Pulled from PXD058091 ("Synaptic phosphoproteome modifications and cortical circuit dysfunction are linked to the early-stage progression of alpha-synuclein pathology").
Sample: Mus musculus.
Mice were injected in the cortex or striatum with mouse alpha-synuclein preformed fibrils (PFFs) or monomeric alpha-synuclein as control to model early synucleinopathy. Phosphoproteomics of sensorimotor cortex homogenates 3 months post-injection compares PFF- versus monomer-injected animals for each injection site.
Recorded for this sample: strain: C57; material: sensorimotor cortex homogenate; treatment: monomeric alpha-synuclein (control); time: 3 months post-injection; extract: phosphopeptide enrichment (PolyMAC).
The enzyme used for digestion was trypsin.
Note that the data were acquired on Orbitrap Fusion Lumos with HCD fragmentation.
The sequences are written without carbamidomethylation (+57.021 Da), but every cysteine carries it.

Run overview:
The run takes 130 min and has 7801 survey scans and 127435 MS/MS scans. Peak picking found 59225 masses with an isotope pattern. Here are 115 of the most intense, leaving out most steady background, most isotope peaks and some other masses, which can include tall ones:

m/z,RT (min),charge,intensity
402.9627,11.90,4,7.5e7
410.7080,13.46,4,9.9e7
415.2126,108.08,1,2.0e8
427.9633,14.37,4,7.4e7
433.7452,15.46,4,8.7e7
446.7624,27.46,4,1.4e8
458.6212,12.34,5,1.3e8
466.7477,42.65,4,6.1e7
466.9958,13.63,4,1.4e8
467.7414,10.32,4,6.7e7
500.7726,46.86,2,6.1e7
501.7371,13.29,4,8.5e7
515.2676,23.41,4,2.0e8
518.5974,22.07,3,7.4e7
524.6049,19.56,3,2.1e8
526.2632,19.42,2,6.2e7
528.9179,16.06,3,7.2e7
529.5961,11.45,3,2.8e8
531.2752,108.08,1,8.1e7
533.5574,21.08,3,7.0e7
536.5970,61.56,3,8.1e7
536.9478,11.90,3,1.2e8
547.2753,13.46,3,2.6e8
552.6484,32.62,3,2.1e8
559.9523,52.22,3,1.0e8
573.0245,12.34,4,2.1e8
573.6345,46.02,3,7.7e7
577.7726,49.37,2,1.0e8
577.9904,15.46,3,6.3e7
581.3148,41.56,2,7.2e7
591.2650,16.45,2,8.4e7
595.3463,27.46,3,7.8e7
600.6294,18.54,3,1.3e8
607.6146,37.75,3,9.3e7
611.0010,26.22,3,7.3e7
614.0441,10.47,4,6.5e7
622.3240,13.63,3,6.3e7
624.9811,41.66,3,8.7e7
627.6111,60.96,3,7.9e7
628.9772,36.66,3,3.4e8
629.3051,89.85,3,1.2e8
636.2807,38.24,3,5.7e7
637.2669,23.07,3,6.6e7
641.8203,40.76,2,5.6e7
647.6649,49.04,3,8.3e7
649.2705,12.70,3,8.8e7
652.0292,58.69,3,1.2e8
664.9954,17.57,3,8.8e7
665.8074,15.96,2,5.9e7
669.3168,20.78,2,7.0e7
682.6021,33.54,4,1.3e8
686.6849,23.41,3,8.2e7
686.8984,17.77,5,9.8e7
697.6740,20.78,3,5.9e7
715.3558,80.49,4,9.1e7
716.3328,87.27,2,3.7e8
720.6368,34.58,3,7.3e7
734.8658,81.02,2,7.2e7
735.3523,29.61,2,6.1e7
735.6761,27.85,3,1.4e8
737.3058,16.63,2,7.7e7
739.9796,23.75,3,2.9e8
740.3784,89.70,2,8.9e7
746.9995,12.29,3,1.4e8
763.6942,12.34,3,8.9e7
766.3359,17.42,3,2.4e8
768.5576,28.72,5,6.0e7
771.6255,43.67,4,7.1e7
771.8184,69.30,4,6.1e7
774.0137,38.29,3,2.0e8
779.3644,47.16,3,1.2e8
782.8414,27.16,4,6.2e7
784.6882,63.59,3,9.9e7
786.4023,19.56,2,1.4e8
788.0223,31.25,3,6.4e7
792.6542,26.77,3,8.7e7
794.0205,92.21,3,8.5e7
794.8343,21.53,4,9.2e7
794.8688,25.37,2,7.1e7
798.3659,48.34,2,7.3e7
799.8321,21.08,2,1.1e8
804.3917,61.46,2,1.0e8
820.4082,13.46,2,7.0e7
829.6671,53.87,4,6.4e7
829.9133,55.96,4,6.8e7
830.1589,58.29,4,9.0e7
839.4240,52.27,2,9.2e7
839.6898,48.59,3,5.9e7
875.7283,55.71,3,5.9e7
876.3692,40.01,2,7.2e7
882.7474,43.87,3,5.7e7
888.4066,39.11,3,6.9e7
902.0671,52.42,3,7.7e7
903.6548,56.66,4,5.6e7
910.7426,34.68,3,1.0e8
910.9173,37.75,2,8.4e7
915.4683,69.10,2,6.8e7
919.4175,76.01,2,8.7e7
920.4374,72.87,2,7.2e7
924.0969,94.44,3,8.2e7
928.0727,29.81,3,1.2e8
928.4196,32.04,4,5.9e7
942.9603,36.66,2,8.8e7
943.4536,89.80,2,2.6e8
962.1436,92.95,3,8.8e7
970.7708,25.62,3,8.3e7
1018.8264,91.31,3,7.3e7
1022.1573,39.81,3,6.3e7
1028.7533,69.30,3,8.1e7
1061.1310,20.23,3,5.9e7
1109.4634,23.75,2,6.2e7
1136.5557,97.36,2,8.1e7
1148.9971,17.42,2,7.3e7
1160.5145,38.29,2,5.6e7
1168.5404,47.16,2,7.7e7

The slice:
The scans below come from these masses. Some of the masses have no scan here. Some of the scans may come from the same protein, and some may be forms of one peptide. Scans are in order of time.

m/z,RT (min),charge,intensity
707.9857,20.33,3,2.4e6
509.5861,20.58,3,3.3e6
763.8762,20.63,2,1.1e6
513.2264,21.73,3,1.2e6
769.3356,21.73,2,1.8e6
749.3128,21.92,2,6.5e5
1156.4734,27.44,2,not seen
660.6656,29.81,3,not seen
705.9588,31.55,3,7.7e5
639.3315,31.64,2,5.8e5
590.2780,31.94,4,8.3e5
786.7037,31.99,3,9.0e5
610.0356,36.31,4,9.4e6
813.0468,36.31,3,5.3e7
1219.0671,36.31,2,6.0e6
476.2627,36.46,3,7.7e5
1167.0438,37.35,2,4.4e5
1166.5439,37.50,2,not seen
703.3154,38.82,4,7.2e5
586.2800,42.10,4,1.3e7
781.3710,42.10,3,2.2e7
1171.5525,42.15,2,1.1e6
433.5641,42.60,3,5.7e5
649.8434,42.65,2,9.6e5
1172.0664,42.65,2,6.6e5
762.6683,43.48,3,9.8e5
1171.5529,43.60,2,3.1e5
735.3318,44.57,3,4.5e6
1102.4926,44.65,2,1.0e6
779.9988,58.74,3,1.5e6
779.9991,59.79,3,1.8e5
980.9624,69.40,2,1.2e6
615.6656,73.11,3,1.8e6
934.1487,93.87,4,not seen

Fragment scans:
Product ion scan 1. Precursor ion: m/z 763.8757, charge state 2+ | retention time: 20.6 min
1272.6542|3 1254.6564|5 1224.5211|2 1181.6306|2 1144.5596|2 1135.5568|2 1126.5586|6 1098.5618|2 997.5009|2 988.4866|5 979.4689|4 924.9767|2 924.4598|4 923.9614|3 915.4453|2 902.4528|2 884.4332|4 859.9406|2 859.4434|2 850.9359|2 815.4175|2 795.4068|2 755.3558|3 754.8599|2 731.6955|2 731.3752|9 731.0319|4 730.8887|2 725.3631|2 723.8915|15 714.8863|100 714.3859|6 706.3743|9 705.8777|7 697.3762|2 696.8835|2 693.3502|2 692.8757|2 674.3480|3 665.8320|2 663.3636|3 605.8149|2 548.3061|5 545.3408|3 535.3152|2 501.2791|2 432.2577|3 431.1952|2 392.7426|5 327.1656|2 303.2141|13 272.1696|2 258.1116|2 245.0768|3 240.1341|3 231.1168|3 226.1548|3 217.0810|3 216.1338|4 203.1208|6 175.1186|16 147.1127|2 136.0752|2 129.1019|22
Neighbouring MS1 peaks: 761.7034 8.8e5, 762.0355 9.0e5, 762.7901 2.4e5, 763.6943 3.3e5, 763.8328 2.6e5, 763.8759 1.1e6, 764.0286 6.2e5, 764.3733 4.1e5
Peptide call: MVEAVDRT(+79.97)IEKR
Estimated confidence: 99%
From: Protein ZNF365 (Znf365, Q8BG89)
Labelled peaks:
175.1186	y1
203.1208	a2
231.1168	b2
303.2141	y2
392.7426	y6-98^2
431.1952	b4
432.2577	y3
535.3152	y9-98^2
545.3408	y4
714.8863	prec-98^2
754.8599	prec-18^2
755.3558	prec-17^2
884.4332	b8-98
979.4689	y7-18
1126.5586	b10-98
1224.5211	b10
1254.6564	b11-98

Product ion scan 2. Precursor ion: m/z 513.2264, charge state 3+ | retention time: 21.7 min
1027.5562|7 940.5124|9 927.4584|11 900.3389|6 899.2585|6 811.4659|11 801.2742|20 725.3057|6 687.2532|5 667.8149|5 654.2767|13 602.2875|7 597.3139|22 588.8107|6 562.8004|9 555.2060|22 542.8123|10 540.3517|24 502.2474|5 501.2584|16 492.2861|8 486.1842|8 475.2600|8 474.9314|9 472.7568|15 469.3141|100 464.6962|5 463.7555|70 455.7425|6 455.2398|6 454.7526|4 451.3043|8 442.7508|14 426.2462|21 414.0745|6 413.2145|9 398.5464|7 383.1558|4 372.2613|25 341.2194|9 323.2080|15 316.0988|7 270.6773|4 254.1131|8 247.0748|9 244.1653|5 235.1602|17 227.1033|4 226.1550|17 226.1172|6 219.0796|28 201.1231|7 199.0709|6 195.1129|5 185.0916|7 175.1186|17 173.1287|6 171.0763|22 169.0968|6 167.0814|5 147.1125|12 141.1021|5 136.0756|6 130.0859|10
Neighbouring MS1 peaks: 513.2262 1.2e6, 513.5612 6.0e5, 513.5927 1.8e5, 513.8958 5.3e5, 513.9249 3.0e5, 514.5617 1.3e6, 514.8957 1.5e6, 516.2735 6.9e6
Peptide call: DMS(+79.97)PSEGDVAPPKK
Estimated confidence: 98%
From: Capping protein inhibiting regulator of actin like (Cracdl, E9Q3M9)
Labelled peaks:
130.0859	y1-17
141.1021	int AP-28
147.1125	y1
167.0814	int PS-18
169.0968	int AP
185.0916	int PS
195.1129	int PP
219.0796	a2
226.1550	int PK
235.1602	y4^2
247.0748	b2
270.6773	y5^2
316.0988	b3-98
323.2080	int PPK
372.2613	y3
414.0745	b3
451.3043	y4-18
469.3141	y4
486.1842	int PSEGD
540.3517	y5
562.8004	y11^2
597.3139	y12-98^2
801.2742	b8-98
811.4659	y8
899.2585	b8
900.3389	b9-98
940.5124	y9
1027.5562	y10

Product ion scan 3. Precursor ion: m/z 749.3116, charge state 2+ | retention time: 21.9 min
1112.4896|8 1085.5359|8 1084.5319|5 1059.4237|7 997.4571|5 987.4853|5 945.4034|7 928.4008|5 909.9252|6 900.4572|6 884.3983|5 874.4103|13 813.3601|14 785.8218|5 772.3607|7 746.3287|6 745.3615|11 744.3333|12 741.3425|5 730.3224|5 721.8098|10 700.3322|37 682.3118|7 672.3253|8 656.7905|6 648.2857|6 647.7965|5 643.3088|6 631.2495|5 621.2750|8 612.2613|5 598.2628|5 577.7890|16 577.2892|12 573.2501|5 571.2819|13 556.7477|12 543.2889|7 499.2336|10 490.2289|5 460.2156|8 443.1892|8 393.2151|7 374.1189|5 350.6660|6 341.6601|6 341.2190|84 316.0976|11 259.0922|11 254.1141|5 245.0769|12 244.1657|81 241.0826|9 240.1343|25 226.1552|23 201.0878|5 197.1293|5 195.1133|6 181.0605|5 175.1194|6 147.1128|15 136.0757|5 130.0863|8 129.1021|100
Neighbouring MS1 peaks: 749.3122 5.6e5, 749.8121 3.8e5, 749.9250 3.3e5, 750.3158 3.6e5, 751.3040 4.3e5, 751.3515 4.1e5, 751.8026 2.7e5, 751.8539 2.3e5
Peptide call: DMS(+79.97)PSKDNMAPPK
Estimated confidence: 99%
From: Capping protein inhibiting regulator of actin like (Cracdl, E9Q3M9)
Labelled peaks:
129.1021	y1-18
130.0863	y1-17
147.1128	y1
226.1552	y2-18
244.1657	y2
316.0976	b3-98
341.2190	y3
543.2889	y5
577.2892	y11-98^2
577.7890	y11-98^2 iso1
700.3322	prec-98^2
772.3607	y7
900.4572	y8
987.4853	y9
1059.4237	b10-98
1084.5319	y10

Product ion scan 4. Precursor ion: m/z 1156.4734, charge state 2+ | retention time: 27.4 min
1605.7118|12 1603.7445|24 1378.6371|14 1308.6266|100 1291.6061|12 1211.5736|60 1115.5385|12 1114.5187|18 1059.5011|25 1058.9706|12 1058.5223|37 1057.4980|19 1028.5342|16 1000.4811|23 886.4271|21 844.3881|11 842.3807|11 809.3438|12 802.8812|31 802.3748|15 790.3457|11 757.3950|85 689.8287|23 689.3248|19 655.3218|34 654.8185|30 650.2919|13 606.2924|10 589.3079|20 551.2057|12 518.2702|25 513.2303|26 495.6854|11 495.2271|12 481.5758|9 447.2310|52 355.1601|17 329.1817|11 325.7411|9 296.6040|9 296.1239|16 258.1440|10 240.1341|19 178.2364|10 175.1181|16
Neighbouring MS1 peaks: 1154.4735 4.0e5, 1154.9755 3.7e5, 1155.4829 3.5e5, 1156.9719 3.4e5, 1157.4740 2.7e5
Peptide call: ASVAS(+79.97)DPES(+79.97)PPGGNEPAAASGQR
Estimated confidence: 99%
From: mRNA cap guanine-N(7) methyltransferase (Rnmt, Q9D0L8)
Labelled peaks:
175.1181	y1
240.1341	b3-18
258.1440	b3
329.1817	b4
447.2310	y4
513.2303	b6-98
518.2702	y5
589.3079	y6
606.2924	y13^2
654.8185	y14^2
655.3218	y14^2 iso1
689.3248	y15-98^2
689.8287	y15-98^2 iso1
757.3950	y8
802.3748	y17-98^2
886.4271	y9
1000.4811	y10
1057.4980	y11
1114.5187	y12
1211.5736	y13
1291.6061	y14-17
1308.6266	y14
1603.7445	y17-98

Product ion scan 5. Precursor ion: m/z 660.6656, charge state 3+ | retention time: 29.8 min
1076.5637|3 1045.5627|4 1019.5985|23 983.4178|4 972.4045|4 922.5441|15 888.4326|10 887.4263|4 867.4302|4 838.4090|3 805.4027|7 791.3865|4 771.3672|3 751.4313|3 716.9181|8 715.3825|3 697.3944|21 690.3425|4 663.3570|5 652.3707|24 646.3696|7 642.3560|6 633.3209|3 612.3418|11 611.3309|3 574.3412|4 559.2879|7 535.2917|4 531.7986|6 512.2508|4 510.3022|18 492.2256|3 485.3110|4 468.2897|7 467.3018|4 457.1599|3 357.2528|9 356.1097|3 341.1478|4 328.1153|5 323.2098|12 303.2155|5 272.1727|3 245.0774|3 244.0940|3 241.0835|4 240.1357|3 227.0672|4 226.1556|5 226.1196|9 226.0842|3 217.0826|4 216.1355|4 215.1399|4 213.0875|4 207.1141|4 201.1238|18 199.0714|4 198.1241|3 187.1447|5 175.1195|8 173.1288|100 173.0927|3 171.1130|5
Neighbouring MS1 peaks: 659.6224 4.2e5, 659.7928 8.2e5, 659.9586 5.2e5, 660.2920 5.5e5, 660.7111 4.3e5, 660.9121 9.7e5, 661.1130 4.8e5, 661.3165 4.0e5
Peptide call: no peptide assigned

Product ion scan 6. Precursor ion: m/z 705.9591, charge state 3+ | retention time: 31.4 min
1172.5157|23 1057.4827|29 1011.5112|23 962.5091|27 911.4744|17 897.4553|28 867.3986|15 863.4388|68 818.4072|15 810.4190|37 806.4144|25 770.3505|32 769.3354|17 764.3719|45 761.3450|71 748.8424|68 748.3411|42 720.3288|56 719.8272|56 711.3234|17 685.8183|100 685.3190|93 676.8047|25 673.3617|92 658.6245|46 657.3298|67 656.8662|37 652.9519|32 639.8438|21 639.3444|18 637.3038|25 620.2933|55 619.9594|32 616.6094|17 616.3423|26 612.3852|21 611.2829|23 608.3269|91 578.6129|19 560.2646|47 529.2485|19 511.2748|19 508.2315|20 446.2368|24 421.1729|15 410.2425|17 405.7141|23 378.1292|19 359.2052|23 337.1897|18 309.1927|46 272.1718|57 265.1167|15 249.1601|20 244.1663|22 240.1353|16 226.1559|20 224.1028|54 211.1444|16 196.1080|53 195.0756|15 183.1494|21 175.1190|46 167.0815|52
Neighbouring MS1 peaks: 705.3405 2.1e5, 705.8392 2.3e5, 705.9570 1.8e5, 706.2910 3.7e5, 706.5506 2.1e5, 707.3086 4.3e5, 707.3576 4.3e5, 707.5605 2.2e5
Peptide call: TS(+79.97)PLTS(+79.97)PTNCSHGGLSPSR
Estimated confidence: 85%
Alternative assignments: T(+79.97)SPLTS(+79.97)PTNCSHGGLSPSR (prob. 10%)
The doubt is over which residue is modified.
From: CLIP-associating protein 1 (Clasp1, Q80TV8)
Labelled peaks under the best match:
175.1190	y1
337.1897	y7^2
359.2052	y3
405.7141	y8^2
446.2368	y4
529.2485	y10^2
616.3423	y6
616.6094	y17^3
673.3617	y7
676.8047	y13-17^2
685.3190	y13^2
685.8183	y13^2 iso1
719.8272	y14-98^2
720.3288	y14-98^2 iso1
770.3505	y15-98^2
810.4190	y8
897.4553	y9
1057.4827	y10

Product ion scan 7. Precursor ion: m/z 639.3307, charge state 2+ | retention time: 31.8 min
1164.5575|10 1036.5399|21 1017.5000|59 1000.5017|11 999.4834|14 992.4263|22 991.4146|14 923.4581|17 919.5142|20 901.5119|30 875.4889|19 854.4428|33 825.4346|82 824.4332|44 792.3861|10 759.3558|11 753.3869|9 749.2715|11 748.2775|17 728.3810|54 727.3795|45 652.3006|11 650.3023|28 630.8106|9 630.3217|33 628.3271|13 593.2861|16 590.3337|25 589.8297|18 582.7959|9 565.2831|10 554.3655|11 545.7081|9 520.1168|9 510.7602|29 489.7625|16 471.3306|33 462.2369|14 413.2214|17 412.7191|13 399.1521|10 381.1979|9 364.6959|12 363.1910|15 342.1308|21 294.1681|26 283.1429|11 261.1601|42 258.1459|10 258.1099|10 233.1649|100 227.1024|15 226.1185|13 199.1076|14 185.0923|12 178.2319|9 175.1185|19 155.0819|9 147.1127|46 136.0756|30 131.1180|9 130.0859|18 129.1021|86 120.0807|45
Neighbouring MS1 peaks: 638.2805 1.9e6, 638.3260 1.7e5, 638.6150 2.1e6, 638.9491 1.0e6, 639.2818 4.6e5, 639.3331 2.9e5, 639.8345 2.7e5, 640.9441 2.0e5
Peptide call: IFYTTT(+79.97)PVKK
Estimated confidence: 90%
Alternative assignments: IFYTT(+79.97)TPVKK (prob. 10%)
The doubt is over which residue is modified.
From: Endoribonuclease LACTB2 (Lactb2, Q99KR3)
Labelled peaks under the best match:
120.0807	imm(F)
129.1021	y1-18
130.0859	y1-17
136.0756	imm(Y)
147.1127	y1
233.1649	a2
261.1601	b2
471.3306	y4
554.3655	y5-98
582.7959	y9^2
590.3337	prec-98^2
630.3217	prec-18^2
630.8106	prec-17^2
753.3869	y6
854.4428	y7
919.5142	y8-98
999.4834	y8-18
1017.5000	y8
1164.5575	y9

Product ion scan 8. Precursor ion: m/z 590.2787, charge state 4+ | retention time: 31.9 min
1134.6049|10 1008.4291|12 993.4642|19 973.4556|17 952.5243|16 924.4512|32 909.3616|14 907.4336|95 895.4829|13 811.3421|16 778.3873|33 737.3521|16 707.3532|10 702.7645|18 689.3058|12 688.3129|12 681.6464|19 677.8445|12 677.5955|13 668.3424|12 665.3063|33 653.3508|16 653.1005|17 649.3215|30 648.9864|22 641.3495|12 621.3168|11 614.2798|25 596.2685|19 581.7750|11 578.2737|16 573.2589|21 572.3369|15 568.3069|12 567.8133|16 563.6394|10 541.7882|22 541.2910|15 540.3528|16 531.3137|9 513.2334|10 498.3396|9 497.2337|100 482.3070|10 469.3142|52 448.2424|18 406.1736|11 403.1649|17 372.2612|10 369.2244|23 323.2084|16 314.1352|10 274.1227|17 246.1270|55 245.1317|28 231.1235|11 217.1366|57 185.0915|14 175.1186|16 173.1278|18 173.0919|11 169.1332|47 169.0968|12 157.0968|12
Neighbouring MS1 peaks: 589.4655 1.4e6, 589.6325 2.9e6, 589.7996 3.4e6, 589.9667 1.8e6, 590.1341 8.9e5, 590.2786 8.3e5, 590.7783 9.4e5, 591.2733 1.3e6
Peptide call: IMAPPERDM(+15.99)S(+79.97)PPEGDVAPPKK
Estimated confidence: 90%
From: Capping protein inhibiting regulator of actin like (Cracdl, E9Q3M9)
Labelled peaks:
217.1366	a2
245.1317	b2
323.2084	int PPK
372.2612	y3
469.3142	y4
540.3528	y5
567.8133	y11^2
621.3168	b6-18
681.6464	y18^3
778.3873	b7-17
924.4512	y17-98^2
973.4556	y17^2
993.4642	b19-98^2
1134.6049	y11
Another precursor seems to contribute: CIELSCGSVR, 2+, precursor 590.78. Ions: y1 175.1186, b2 274.1227, b3 403.1649, y5 578.2737, y6 665.3063, y8 907.4336

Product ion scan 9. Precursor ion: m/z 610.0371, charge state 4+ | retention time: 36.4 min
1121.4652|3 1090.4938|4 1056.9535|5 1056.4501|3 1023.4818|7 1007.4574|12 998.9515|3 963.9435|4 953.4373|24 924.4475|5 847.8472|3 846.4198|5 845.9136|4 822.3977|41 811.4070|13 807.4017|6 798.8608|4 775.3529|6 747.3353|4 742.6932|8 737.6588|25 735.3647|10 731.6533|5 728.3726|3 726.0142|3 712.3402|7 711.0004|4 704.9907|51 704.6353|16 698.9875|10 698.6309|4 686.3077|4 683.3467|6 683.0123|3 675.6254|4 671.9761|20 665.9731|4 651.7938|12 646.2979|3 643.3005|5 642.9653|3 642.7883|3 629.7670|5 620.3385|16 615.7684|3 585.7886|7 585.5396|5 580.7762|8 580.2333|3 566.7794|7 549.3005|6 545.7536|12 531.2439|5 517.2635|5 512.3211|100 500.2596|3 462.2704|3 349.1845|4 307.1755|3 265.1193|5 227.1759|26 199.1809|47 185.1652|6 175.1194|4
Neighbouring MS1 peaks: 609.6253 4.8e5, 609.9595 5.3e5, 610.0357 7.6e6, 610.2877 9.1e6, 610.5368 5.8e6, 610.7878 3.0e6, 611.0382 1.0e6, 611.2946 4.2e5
Peptide call: ILVSSSRPQS(+79.97)PDHMSDASISSR
Estimated confidence: 98%
From: Capping protein inhibiting regulator of actin like (Cracdl, E9Q3M9)
Labelled peaks:
175.1194	y1
199.1809	a2
227.1759	b2
349.1845	y3
462.2704	y4
545.7536	y10^2
549.3005	y5
585.5396	prec-98^4
585.7886	prec-98^4 iso1
620.3385	y6
642.7883	y12-18^2
651.7938	y12^2
675.6254	y18^3
686.3077	y13-98^2
704.6353	y19^3
735.3647	y7
737.6588	y20^3
775.3529	y21^3
798.8608	y15-98^2
822.3977	y8
847.8472	y15^2
953.4373	y9
963.9435	y18-98^2
1007.4574	y19-98^2
1056.4501	y19^2
1056.9535	y19^2 iso1
1090.4938	y10

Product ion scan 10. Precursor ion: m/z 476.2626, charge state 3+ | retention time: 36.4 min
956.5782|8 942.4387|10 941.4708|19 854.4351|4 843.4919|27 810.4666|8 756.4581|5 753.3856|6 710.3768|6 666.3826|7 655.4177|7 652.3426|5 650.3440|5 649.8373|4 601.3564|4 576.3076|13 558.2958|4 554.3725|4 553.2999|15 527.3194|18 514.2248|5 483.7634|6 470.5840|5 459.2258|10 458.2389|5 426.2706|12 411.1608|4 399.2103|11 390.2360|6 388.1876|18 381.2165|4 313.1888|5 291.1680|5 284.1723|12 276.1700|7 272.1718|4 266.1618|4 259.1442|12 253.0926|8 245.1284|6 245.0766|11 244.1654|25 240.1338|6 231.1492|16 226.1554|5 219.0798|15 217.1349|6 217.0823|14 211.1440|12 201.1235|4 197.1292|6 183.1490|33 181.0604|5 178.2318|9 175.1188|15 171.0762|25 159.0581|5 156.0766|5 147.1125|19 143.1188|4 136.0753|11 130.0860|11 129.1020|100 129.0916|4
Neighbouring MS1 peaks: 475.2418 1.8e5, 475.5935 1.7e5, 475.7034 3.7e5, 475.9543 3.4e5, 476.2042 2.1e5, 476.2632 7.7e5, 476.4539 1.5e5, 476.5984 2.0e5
Peptide call: KFPISTTKIS(+79.97)PK
Estimated confidence: 99%
From: Protein phosphatase 1 regulatory subunit 12A (Ppp1r12a, Q9DBR7)
Labelled peaks:
129.1020	y1-18
130.0860	y1-17
147.1125	y1
226.1554	y2-18
244.1654	y2
259.1442	b2-17
276.1700	b2
313.1888	y3-98
411.1608	y3
426.2706	y4-98
470.5840	prec-17^3
527.3194	y10-98^2
554.3725	y5-98
576.3076	y10^2
649.8373	y11^2
650.3440	y11^2 iso1
652.3426	y5
655.4177	y6-98
753.3856	y6
756.4581	y7-98
843.4919	y8-98
854.4351	y7
941.4708	y8
956.5782	y9-98

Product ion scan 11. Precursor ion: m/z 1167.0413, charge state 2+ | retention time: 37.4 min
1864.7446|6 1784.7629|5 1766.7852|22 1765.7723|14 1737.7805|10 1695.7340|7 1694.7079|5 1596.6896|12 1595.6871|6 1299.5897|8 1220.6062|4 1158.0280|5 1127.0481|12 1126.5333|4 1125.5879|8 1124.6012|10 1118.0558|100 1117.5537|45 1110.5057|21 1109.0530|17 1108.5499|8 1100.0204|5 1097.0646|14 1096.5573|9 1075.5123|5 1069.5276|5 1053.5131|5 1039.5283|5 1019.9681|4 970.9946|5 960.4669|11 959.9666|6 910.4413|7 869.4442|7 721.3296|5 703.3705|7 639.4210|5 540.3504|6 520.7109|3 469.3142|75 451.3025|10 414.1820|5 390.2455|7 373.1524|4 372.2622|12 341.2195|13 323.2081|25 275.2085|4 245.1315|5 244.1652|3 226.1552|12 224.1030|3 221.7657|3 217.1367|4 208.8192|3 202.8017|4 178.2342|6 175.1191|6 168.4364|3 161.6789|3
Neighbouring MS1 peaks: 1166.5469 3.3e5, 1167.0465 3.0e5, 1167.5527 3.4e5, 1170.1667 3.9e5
Peptide call: IMAPPERDMS(+79.97)PSEGDVAPPKK selected as M+1
Estimated confidence: 90%
From: Capping protein inhibiting regulator of actin like (Cracdl, E9Q3M9)
Labelled peaks:
217.1367	a2
245.1315	b2
275.2085	y2
323.2081	int PPK
372.2622	y3
451.3025	y4-18
469.3142	y4
540.3504	y5
639.4210	y6
910.4413	b8
959.9666	y18-98^2
960.4669	y18-98^2 iso1
1110.5057	b10-98
1117.5537	prec-98^2
1118.0558	prec-98^2 iso1
1124.6012	y11
1158.0280	prec-17^2
1595.6871	b15-98
1596.6896	b15-98 iso1
1765.7723	b17-98
1766.7852	b17-98 iso1

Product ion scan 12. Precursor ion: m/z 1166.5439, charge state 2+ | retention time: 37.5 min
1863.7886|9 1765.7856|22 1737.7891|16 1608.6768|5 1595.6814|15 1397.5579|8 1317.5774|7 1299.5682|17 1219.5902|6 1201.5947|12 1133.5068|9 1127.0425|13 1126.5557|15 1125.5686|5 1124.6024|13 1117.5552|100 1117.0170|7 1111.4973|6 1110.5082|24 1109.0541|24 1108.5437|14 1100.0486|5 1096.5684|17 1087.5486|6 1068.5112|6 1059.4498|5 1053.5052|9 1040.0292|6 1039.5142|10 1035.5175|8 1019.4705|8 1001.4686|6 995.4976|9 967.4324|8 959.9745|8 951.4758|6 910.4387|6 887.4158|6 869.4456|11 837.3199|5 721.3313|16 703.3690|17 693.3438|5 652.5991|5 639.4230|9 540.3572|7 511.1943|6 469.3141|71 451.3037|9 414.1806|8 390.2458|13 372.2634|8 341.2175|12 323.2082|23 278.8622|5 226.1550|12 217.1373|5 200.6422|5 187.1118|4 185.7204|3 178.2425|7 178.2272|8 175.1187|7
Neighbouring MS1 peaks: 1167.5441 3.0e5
Against scan 2, this peptide measures about 794.42 Da heavier. Recurring here: scan 2's y3, y4 and y5.
Peptide call: IMAPPERDMS(+79.97)PSEGDVAPPKK
Estimated confidence: 90%
From: Capping protein inhibiting regulator of actin like (Cracdl, E9Q3M9)
Labelled peaks:
217.1373	a2
226.1550	int PK
323.2082	int PPK
372.2634	y3
451.3037	y4-18
469.3141	y4
540.3572	y5
639.4230	y6
910.4387	b8
959.9745	y18-98^2
995.4976	y19-98^2
1110.5082	b10-98
1117.5552	prec-98^2
1124.6024	y11
1595.6814	b15-98
1765.7856	b17-98
1863.7886	b17

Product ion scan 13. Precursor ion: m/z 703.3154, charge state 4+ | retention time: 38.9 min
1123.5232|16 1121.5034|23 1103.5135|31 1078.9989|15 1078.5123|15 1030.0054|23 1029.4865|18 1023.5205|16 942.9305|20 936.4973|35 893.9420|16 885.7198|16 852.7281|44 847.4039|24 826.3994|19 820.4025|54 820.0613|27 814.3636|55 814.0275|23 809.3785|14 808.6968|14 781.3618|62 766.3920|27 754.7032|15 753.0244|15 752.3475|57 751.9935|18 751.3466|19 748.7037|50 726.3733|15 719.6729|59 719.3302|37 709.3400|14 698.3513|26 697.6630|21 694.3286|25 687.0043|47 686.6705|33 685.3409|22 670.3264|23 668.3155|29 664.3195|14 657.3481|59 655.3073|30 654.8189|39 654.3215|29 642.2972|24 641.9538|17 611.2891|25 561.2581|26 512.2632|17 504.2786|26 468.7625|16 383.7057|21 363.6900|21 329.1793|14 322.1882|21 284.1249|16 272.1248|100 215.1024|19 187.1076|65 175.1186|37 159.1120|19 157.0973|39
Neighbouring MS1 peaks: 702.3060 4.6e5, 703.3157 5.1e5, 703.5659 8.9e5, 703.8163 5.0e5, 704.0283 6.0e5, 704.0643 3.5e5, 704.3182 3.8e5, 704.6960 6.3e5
Peptide call: GVDVSVGSQHEDRKDS(+79.97)PIS(+79.97)PHFTR
Estimated confidence: 70%
Alternative assignments: GVDVS(+79.97)VGSQHEDRKDSPIS(+79.97)PHFTR (prob. 10%); GVDVSVGS(+79.97)QHEDRKDSPIS(+79.97)PHFTR (prob. 10%)
The doubt is over which residue is modified.
From: Lipopolysaccharide-responsive and beige-like anchor protein (Lrba, Q9ESE1)
Labelled peaks under the best match:
157.0973	b2
175.1186	y1
272.1248	b3
329.1793	y5^2
363.6900	y6-98^2
468.7625	y8-98^2
657.3481	y5
726.3733	y6-98
751.9935	y18^3
809.3785	y13-98^2
814.0275	y20^3
814.3636	y20^3 iso1
936.4973	y8-98
1103.5135	y9-98

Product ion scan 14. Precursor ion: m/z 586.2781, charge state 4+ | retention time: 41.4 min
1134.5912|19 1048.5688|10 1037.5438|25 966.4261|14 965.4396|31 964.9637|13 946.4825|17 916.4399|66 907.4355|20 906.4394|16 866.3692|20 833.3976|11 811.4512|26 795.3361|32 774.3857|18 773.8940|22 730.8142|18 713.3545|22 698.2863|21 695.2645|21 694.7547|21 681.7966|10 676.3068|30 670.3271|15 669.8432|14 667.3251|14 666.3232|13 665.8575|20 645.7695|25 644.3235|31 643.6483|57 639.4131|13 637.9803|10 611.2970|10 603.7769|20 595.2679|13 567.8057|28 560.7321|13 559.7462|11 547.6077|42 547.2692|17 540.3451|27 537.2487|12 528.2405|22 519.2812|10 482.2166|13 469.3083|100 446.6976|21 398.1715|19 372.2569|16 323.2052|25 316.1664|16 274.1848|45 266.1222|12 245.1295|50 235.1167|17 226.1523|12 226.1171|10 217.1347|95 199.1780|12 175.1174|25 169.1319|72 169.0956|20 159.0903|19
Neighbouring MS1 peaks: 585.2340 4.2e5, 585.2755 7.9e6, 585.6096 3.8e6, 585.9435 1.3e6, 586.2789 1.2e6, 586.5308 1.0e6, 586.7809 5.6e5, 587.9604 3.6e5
Against scan 8, this peptide measures about 16.00 Da lighter. The peaks in common include that scan's b2, y3, y4, y5 and y11^2. Shifted by that mass, divided by the ion's charge: that scan's y17^2 to 965.4396, y18^3 to 676.3068.
Peptide call: IMAPPERDMS(+79.97)PPEGDVAPPKK
Estimated confidence: 99%
From: Capping protein inhibiting regulator of actin like (Cracdl, E9Q3M9)
Labelled peaks:
217.1347	a2
245.1295	b2
316.1664	b3
323.2052	int PPK
372.2569	y3
469.3083	y4
519.2812	y10^2
540.3451	y5
567.8057	y11^2
595.2679	int PPEGDV
639.4131	y6
676.3068	y18^3
916.4399	y17-98^2
964.9637	y18-98^2
965.4396	y17^2
1037.5438	y10

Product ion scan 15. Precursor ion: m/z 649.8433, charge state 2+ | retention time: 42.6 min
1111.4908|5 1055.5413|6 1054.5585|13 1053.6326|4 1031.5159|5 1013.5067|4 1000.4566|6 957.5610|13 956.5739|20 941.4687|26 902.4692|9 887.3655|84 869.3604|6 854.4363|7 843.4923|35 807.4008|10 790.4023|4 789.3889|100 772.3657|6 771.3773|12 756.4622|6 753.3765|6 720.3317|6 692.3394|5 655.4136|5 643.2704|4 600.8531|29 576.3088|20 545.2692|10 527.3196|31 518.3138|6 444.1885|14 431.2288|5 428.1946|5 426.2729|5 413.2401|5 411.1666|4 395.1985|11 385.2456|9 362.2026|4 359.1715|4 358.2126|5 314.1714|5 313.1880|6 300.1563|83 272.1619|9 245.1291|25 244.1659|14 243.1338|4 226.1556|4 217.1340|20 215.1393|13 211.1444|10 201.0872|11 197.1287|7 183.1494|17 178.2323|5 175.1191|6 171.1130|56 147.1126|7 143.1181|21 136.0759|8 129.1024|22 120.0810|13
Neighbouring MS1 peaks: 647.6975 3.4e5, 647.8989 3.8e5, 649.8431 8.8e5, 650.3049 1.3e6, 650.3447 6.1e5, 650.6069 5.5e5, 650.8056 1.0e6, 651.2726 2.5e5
Relative to scan 10, the neutral mass is about 128.09 Da lighter. The peaks in common include scan 10's y1, y2, y3, y7, y8 and y10^2.
Peptide call: FPISTTKIS(+79.97)PK
Estimated confidence: 98%
From: Protein phosphatase 1 regulatory subunit 12A (Ppp1r12a, Q9DBR7)
Labelled peaks:
120.0810	imm(F)
129.1024	y1-18
147.1126	y1
217.1340	a2
226.1556	y2-18
244.1659	y2
245.1291	b2
313.1880	y3-98
358.2126	b3
411.1666	y3
426.2729	y4-98
527.3196	y10-98^2
576.3088	y10^2
600.8531	prec-98^2
655.4136	y6-98
756.4622	y7-98
843.4923	y8-98
854.4363	y7
941.4687	y8
956.5739	y9-98
1053.6326	y10-98
1054.5585	y9

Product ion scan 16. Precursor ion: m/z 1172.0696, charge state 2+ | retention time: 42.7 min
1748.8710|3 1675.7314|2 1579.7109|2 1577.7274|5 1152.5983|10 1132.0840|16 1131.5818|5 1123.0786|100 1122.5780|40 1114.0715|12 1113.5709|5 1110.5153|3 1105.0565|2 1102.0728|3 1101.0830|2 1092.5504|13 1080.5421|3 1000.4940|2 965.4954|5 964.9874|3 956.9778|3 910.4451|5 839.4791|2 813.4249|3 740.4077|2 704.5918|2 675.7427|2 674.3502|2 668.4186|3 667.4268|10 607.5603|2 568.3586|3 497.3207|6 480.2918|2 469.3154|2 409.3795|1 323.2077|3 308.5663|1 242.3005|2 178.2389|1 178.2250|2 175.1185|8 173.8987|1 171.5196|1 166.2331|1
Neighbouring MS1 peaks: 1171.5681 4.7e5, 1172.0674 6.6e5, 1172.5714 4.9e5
Peptide call: IMAPPERDLS(+79.97)PSEGDVAPPKR selected as M+1
Estimated confidence: 90%
From: Capping protein inhibiting regulator of actin like (Cracdl, E9Q3M9)
Labelled peaks:
175.1185	y1
323.2077	int PPK
480.2918	y4-17
497.3207	y4
568.3586	y5
667.4268	y6
839.4791	y8
910.4451	b8
964.9874	y18-98^2
965.4954	y18-98^2 iso1
1092.5504	b10-98
1122.5780	prec-98^2
1123.0786	prec-98^2 iso1
1152.5983	y11
1577.7274	b15-98
1675.7314	b15

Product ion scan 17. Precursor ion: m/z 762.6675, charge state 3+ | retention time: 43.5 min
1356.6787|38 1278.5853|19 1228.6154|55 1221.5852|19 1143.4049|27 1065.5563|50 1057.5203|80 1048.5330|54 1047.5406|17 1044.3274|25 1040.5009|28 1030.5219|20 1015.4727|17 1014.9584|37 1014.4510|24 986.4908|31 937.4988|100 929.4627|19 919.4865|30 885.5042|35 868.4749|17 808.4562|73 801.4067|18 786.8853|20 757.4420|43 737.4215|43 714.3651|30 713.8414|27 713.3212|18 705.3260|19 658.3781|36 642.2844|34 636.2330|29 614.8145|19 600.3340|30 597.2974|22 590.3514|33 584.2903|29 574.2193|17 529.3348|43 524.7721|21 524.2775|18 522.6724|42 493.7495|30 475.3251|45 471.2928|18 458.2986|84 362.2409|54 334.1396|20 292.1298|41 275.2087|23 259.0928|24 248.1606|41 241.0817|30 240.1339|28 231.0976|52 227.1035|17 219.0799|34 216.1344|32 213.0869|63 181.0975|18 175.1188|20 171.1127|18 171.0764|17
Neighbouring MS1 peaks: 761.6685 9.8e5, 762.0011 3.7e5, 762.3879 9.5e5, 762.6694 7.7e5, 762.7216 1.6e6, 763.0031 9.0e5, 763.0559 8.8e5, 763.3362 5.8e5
Peptide call: EEPDMCGHGCEVQVEAPITK
Estimated confidence: 90%
From: Lipopolysaccharide-responsive and beige-like anchor protein (Lrba, Q9ESE1)
Labelled peaks:
231.0976	a2
241.0817	b2-18
248.1606	y2
259.0928	b2
458.2986	y4
529.3348	y5
658.3781	y6
757.4420	y7
868.4749	y8-17
885.5042	y8
1014.4510	y18^2
1014.9584	y18^2 iso1
Another precursor seems to contribute: KQTIENSQGAYQEAFDISKK, 3+, precursor 762.39. Ions: y2 275.2087, y3 362.2409, b4 471.2928, y4 475.3251, y5 590.3514, b5 600.3340, y6 737.4215, b7 801.4067, y7 808.4562, b8 929.4627, y8 937.4988, b9 986.4908, y9 1065.5563, y10 1228.6154, y12 1356.6787

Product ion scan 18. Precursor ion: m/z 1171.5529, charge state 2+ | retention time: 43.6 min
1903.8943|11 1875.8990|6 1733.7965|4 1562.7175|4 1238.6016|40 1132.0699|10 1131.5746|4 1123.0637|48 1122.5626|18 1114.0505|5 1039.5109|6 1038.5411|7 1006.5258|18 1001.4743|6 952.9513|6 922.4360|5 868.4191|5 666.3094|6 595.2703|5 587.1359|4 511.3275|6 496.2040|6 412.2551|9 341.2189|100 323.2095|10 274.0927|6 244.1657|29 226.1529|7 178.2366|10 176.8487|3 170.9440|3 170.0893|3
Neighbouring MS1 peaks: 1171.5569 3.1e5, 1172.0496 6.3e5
Peptide call: KIMAPPERDMS(+79.97)PPEGDVAPPK
Estimated confidence: 90%
From: Capping protein inhibiting regulator of actin like (Cracdl, E9Q3M9)
Labelled peaks:
244.1657	y2
323.2095	y3-18
341.2189	y3
412.2551	y4
496.2040	int PPEGD
511.3275	y5
595.2703	int PPEGDV
1006.5258	y10
1038.5411	b9
1122.5626	prec-98^2
1238.6016	b11-98
1733.7965	b16-98
1903.8943	b18-98

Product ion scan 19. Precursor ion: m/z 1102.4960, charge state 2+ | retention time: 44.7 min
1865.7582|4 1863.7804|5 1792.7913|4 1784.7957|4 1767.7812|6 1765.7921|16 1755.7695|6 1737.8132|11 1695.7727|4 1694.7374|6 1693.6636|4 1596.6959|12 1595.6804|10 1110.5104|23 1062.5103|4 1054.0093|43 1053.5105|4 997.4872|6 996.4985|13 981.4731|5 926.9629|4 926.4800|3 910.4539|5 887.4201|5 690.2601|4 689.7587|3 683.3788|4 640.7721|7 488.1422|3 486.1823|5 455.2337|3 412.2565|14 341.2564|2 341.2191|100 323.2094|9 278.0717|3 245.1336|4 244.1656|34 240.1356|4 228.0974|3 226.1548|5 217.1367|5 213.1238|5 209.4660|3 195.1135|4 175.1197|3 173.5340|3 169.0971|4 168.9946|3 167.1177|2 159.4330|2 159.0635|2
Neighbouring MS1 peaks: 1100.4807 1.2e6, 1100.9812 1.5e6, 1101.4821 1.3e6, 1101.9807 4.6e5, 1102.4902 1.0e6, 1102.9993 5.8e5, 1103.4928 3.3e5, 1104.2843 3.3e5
Relative to scan 12, this peptide measures about 128.10 Da lighter. Shared peaks include that scan's b8 and b17. Shifted by that mass: that scan's y3 to 244.1656 (y2 here), y4 to 341.2191 (y3 here), y5 to 412.2565 (y4 here), y11 to 996.4985 (y10 here).
Peptide call: IMAPPERDMS(+79.97)PSEGDVAPPK
Estimated confidence: 90%
From: Capping protein inhibiting regulator of actin like (Cracdl, E9Q3M9)
Labelled peaks:
167.1177	int PP-28
169.0971	int AP
195.1135	int PP
217.1367	a2
226.1548	y2-18
244.1656	y2
245.1336	b2
323.2094	y3-18
341.2191	y3
412.2565	y4
486.1823	int PSEGD
683.3788	y7
910.4539	b8
996.4985	y10
1053.5105	prec-98^2
1110.5104	b10-98
1595.6804	b15-98
1596.6959	b15-98 iso1
1693.6636	b15
1694.7374	y15
1765.7921	b17-98
1863.7804	b17

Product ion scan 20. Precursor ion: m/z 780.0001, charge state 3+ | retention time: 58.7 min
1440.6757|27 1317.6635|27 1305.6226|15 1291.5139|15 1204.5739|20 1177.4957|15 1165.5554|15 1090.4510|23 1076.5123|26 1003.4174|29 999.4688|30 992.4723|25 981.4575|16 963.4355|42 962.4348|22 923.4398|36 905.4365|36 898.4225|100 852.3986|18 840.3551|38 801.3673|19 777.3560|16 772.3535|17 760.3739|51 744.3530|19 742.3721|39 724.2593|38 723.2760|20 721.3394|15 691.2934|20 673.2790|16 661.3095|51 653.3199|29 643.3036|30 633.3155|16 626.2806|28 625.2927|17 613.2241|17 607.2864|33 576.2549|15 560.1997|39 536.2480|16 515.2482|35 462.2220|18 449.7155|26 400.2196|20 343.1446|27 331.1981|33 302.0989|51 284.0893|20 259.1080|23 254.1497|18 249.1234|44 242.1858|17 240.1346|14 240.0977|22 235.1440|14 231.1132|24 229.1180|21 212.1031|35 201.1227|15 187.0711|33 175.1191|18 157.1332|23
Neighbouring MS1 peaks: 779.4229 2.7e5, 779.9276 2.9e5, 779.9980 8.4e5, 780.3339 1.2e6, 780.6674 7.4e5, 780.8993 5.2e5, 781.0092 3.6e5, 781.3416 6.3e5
Peptide call: EFGEDLVEQNSSYVQDS(+79.97)PSK
Estimated confidence: 95%
From: mRNA cap guanine-N(7) methyltransferase (Rnmt, Q9D0L8)
Labelled peaks:
249.1234	a2
259.1080	b2-18
284.0893	int GED-18
302.0989	int GED
331.1981	y3
400.2196	y4-98
515.2482	y5-98
560.1997	b5-18
613.2241	y5
643.3036	y6-98
661.3095	y12-98^2
673.2790	b6-18
691.2934	b6
723.2760	y6-18
724.2593	y6-17
742.3721	y7-98
772.3535	b7-18
840.3551	y7
905.4365	y8-98
992.4723	y9-98
1003.4174	y8
1090.4510	y9
1177.4957	y10
1291.5139	y11
Another precursor seems to contribute: ALSDHHVYLEGTLLKPNMVTPGHACTQK, 4+, precursor 780.15. Ions: y4 536.2480, y5 607.2864, y6 744.3530, b7 760.3739, y7 801.3673, y8 898.4225, b8 923.4398, y9 999.4688, y13 1440.6757

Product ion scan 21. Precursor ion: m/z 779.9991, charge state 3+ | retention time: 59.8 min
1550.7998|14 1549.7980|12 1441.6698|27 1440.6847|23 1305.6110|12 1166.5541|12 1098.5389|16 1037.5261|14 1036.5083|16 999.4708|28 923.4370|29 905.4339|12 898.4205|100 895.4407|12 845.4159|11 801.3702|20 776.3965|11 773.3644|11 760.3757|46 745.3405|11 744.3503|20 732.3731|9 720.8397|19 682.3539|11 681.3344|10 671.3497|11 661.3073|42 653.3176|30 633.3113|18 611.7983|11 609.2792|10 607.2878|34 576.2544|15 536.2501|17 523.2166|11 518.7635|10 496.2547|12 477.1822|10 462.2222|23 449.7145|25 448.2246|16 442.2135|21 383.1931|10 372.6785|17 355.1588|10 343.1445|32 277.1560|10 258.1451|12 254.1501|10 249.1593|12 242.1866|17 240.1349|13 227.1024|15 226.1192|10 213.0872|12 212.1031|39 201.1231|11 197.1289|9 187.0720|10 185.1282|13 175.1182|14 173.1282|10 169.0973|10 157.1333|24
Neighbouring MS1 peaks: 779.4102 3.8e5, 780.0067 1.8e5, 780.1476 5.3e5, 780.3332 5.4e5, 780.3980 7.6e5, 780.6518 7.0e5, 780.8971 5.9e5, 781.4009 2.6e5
Peptide call: EFGEDLVEQNS(+79.97)SYVQDSPSK
Estimated confidence: 40%
Alternative assignments: EFGEDLVEQNSS(+79.97)YVQDSPSK (prob. 15%)
The doubt is over which residue is modified.
From: mRNA cap guanine-N(7) methyltransferase (Rnmt, Q9D0L8), if the peptide is right
Labelled peaks under the best match:
462.2222	y8^2
661.3073	y6
760.3757	y7
905.4339	y8-18
923.4370	y8
Another precursor seems to contribute: ALSDHHVYLEGTLLKPNMVTPGHACTQK, 4+, precursor 780.15. Ions: b2 185.1282, y4 536.2501, y5 607.2878, y6 744.3503, y7 801.3702, y8 898.4205, y9 999.4708, y10 1098.5389, b14 1549.7980

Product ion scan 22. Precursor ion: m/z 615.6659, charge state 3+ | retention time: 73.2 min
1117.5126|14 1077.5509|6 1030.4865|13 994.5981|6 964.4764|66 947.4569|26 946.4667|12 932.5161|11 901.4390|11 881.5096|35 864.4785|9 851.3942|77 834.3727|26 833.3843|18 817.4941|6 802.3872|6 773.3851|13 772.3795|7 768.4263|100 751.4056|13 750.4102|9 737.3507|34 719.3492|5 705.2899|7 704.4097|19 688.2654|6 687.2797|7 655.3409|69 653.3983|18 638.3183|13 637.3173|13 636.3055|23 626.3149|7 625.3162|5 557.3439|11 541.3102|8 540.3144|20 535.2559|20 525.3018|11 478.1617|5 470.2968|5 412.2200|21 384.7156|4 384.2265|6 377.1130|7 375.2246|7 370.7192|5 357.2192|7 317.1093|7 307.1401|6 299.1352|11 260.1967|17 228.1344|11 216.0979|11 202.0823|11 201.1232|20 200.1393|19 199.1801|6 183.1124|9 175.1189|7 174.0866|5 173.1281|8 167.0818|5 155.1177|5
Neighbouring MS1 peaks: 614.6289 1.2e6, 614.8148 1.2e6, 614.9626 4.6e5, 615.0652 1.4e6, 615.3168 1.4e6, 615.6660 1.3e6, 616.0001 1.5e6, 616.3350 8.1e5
Peptide call: DLKPSNLLLNTTCDLK
Estimated confidence: 50%
Alternative assignments: DLKPSNLLINTTCDLK (prob. 50%)
These differ only by I and L, which have the same mass.
From: Mitogen-activated protein kinase 1 (Mapk1, P63085) (or a close relative)
Labelled peaks under the best match:
174.0866	int SN-28
200.1393	int NL-28
201.1232	a2
202.0823	int SN
216.0979	int NT
228.1344	int NL
260.1967	y2
299.1352	int PSN
375.2246	y3
377.1130	int TCD
384.7156	b7^2
412.2200	int PSNL
478.1617	int TTCD
525.3018	int PSNLL
535.2559	y4
636.3055	y5
638.3183	b6-17
655.3409	b6
737.3507	y6
750.4102	b7-18
751.4056	b7-17
768.4263	b7
833.3843	y7-18
834.3727	y7-17
851.3942	y7
864.4785	b8-17
881.5096	b8
946.4667	y8-18
947.4569	y8-17
964.4764	y8
994.5981	b9
1077.5509	y9

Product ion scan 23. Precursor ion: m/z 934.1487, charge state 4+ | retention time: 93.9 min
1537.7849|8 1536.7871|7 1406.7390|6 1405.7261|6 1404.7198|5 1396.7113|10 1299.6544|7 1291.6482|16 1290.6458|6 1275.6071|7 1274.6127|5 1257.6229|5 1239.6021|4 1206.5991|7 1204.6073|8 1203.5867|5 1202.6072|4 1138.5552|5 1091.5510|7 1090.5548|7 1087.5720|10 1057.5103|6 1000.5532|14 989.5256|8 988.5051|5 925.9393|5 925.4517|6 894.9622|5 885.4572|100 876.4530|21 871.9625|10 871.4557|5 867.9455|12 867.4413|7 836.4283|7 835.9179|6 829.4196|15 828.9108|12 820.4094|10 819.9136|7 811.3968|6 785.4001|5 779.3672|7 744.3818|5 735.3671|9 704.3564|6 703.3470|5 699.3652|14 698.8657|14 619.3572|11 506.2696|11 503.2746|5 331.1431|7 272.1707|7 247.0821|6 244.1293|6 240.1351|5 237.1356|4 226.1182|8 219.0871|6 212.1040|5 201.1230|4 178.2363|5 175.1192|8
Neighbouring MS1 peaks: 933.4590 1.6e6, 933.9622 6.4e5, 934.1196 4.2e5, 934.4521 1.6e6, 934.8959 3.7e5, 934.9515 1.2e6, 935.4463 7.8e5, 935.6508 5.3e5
Peptide call: AEEEECENDGVGGSLLCSY(+79.97)GTPPDSPGNLLSFPR
Estimated confidence: 60%
Alternative assignments: AEEEECENDGVGGS(+79.97)LLCSYGTPPDSPGNLLSFPR (prob. 10%); AEEEECENDGVGGSLLCSYGT(+79.97)PPDSPGNLLSFPR (prob. 10%); AEEEECENDGVGGSLLCS(+79.97)YGTPPDSPGNLLSFPR (prob. 5%)
The doubt is over which residue is modified.
From: Phosphatidylinositol 5-phosphate 4-kinase type-2 beta (Pip4k2b, Q80XI4)
Labelled peaks under the best match:
175.1192	y1
272.1707	y2
506.2696	y4
619.3572	y5
698.8657	y13^2
699.3652	y13^2 iso1
1000.5532	y9
1087.5720	y10
1202.6072	y11
1299.6544	y12
1396.7113	y13
1536.7871	y15-18
1537.7849	y15-17

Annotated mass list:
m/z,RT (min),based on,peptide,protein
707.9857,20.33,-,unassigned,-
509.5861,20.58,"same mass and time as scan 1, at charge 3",MVEAVDRT(+79.97)IEKR,Znf365
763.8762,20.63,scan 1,MVEAVDRT(+79.97)IEKR,Znf365
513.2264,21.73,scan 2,DMS(+79.97)PSEGDVAPPKK,Cracdl
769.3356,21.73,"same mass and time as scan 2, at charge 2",DMS(+79.97)PSEGDVAPPKK,Cracdl
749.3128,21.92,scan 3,DMS(+79.97)PSKDNMAPPK,Cracdl
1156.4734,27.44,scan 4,ASVAS(+79.97)DPES(+79.97)PPGGNEPAAASGQR,Rnmt
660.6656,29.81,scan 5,unassigned,-
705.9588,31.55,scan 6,TS(+79.97)PLTS(+79.97)PTNCSHGGLSPSR (site uncertain),Clasp1
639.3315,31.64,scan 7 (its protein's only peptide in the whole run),IFYTTT(+79.97)PVKK (site uncertain),Lactb2 (rests on one peptide)
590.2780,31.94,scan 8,IMAPPERDM(+15.99)S(+79.97)PPEGDVAPPKK,Cracdl
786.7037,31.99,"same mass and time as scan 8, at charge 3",IMAPPERDM(+15.99)S(+79.97)PPEGDVAPPKK,Cracdl
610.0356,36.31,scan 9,ILVSSSRPQS(+79.97)PDHMSDASISSR,Cracdl
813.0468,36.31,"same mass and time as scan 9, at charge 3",ILVSSSRPQS(+79.97)PDHMSDASISSR,Cracdl
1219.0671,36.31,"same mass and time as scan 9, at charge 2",ILVSSSRPQS(+79.97)PDHMSDASISSR,Cracdl
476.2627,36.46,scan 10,KFPISTTKIS(+79.97)PK,Ppp1r12a
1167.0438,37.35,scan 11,IMAPPERDMS(+79.97)PSEGDVAPPKK selected as M+1,Cracdl
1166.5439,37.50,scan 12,IMAPPERDMS(+79.97)PSEGDVAPPKK,Cracdl
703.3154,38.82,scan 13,GVDVSVGSQHEDRKDS(+79.97)PIS(+79.97)PHFTR (site uncertain),Lrba
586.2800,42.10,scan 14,IMAPPERDMS(+79.97)PPEGDVAPPKK,Cracdl
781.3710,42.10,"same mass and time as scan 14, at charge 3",IMAPPERDMS(+79.97)PPEGDVAPPKK,Cracdl
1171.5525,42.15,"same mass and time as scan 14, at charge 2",IMAPPERDMS(+79.97)PPEGDVAPPKK,Cracdl
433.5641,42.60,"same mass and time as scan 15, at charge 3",FPISTTKIS(+79.97)PK,Ppp1r12a
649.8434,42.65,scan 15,FPISTTKIS(+79.97)PK,Ppp1r12a
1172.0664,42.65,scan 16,IMAPPERDLS(+79.97)PSEGDVAPPKR selected as M+1,Cracdl
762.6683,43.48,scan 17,EEPDMCGHGCEVQVEAPITK,Lrba
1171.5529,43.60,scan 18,KIMAPPERDMS(+79.97)PPEGDVAPPK,Cracdl
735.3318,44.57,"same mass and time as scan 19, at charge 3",IMAPPERDMS(+79.97)PSEGDVAPPK,Cracdl
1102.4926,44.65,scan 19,IMAPPERDMS(+79.97)PSEGDVAPPK,Cracdl
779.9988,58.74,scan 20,EFGEDLVEQNSSYVQDS(+79.97)PSK,Rnmt
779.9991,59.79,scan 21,EFGEDLVEQNS(+79.97)SYVQDSPSK (only a guess),"Rnmt, if the peptide is right"
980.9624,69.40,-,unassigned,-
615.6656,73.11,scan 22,DLKPSNLLLNTTCDLK (I or L uncertain),Mapk1 (or a close relative)
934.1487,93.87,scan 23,AEEEECENDGVGGSLLCSY(+79.97)GTPPDSPGNLLSFPR (site uncertain),Pip4k2b

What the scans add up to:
- Scans 2, 3, 8, 9, 11, 12, 14, 16, 18 and 19: 8 peptides of Capping protein inhibiting regulator of actin like (Cracdl, E9Q3M9). These scans cover residues 180-201, 463-475, 498-538, 561-581 and 603-623 of its 1175 residues.
- Scans 4 and 20: 2 peptides of mRNA cap guanine-N(7) methyltransferase (Rnmt, Q9D0L8). These scans cover residues 7-29 and 48-67 of its 465 residues. Scan 21 may belong here too.
- Scans 10 and 15: 2 peptides of Protein phosphatase 1 regulatory subunit 12A (Ppp1r12a, Q9DBR7). These scans cover residues 413-424 of its 1029 residues.
- Scans 13 and 17: 2 peptides of Lipopolysaccharide-responsive and beige-like anchor protein (Lrba, Q9ESE1). These scans cover residues 964-987 and 1140-1159 of its 2856 residues.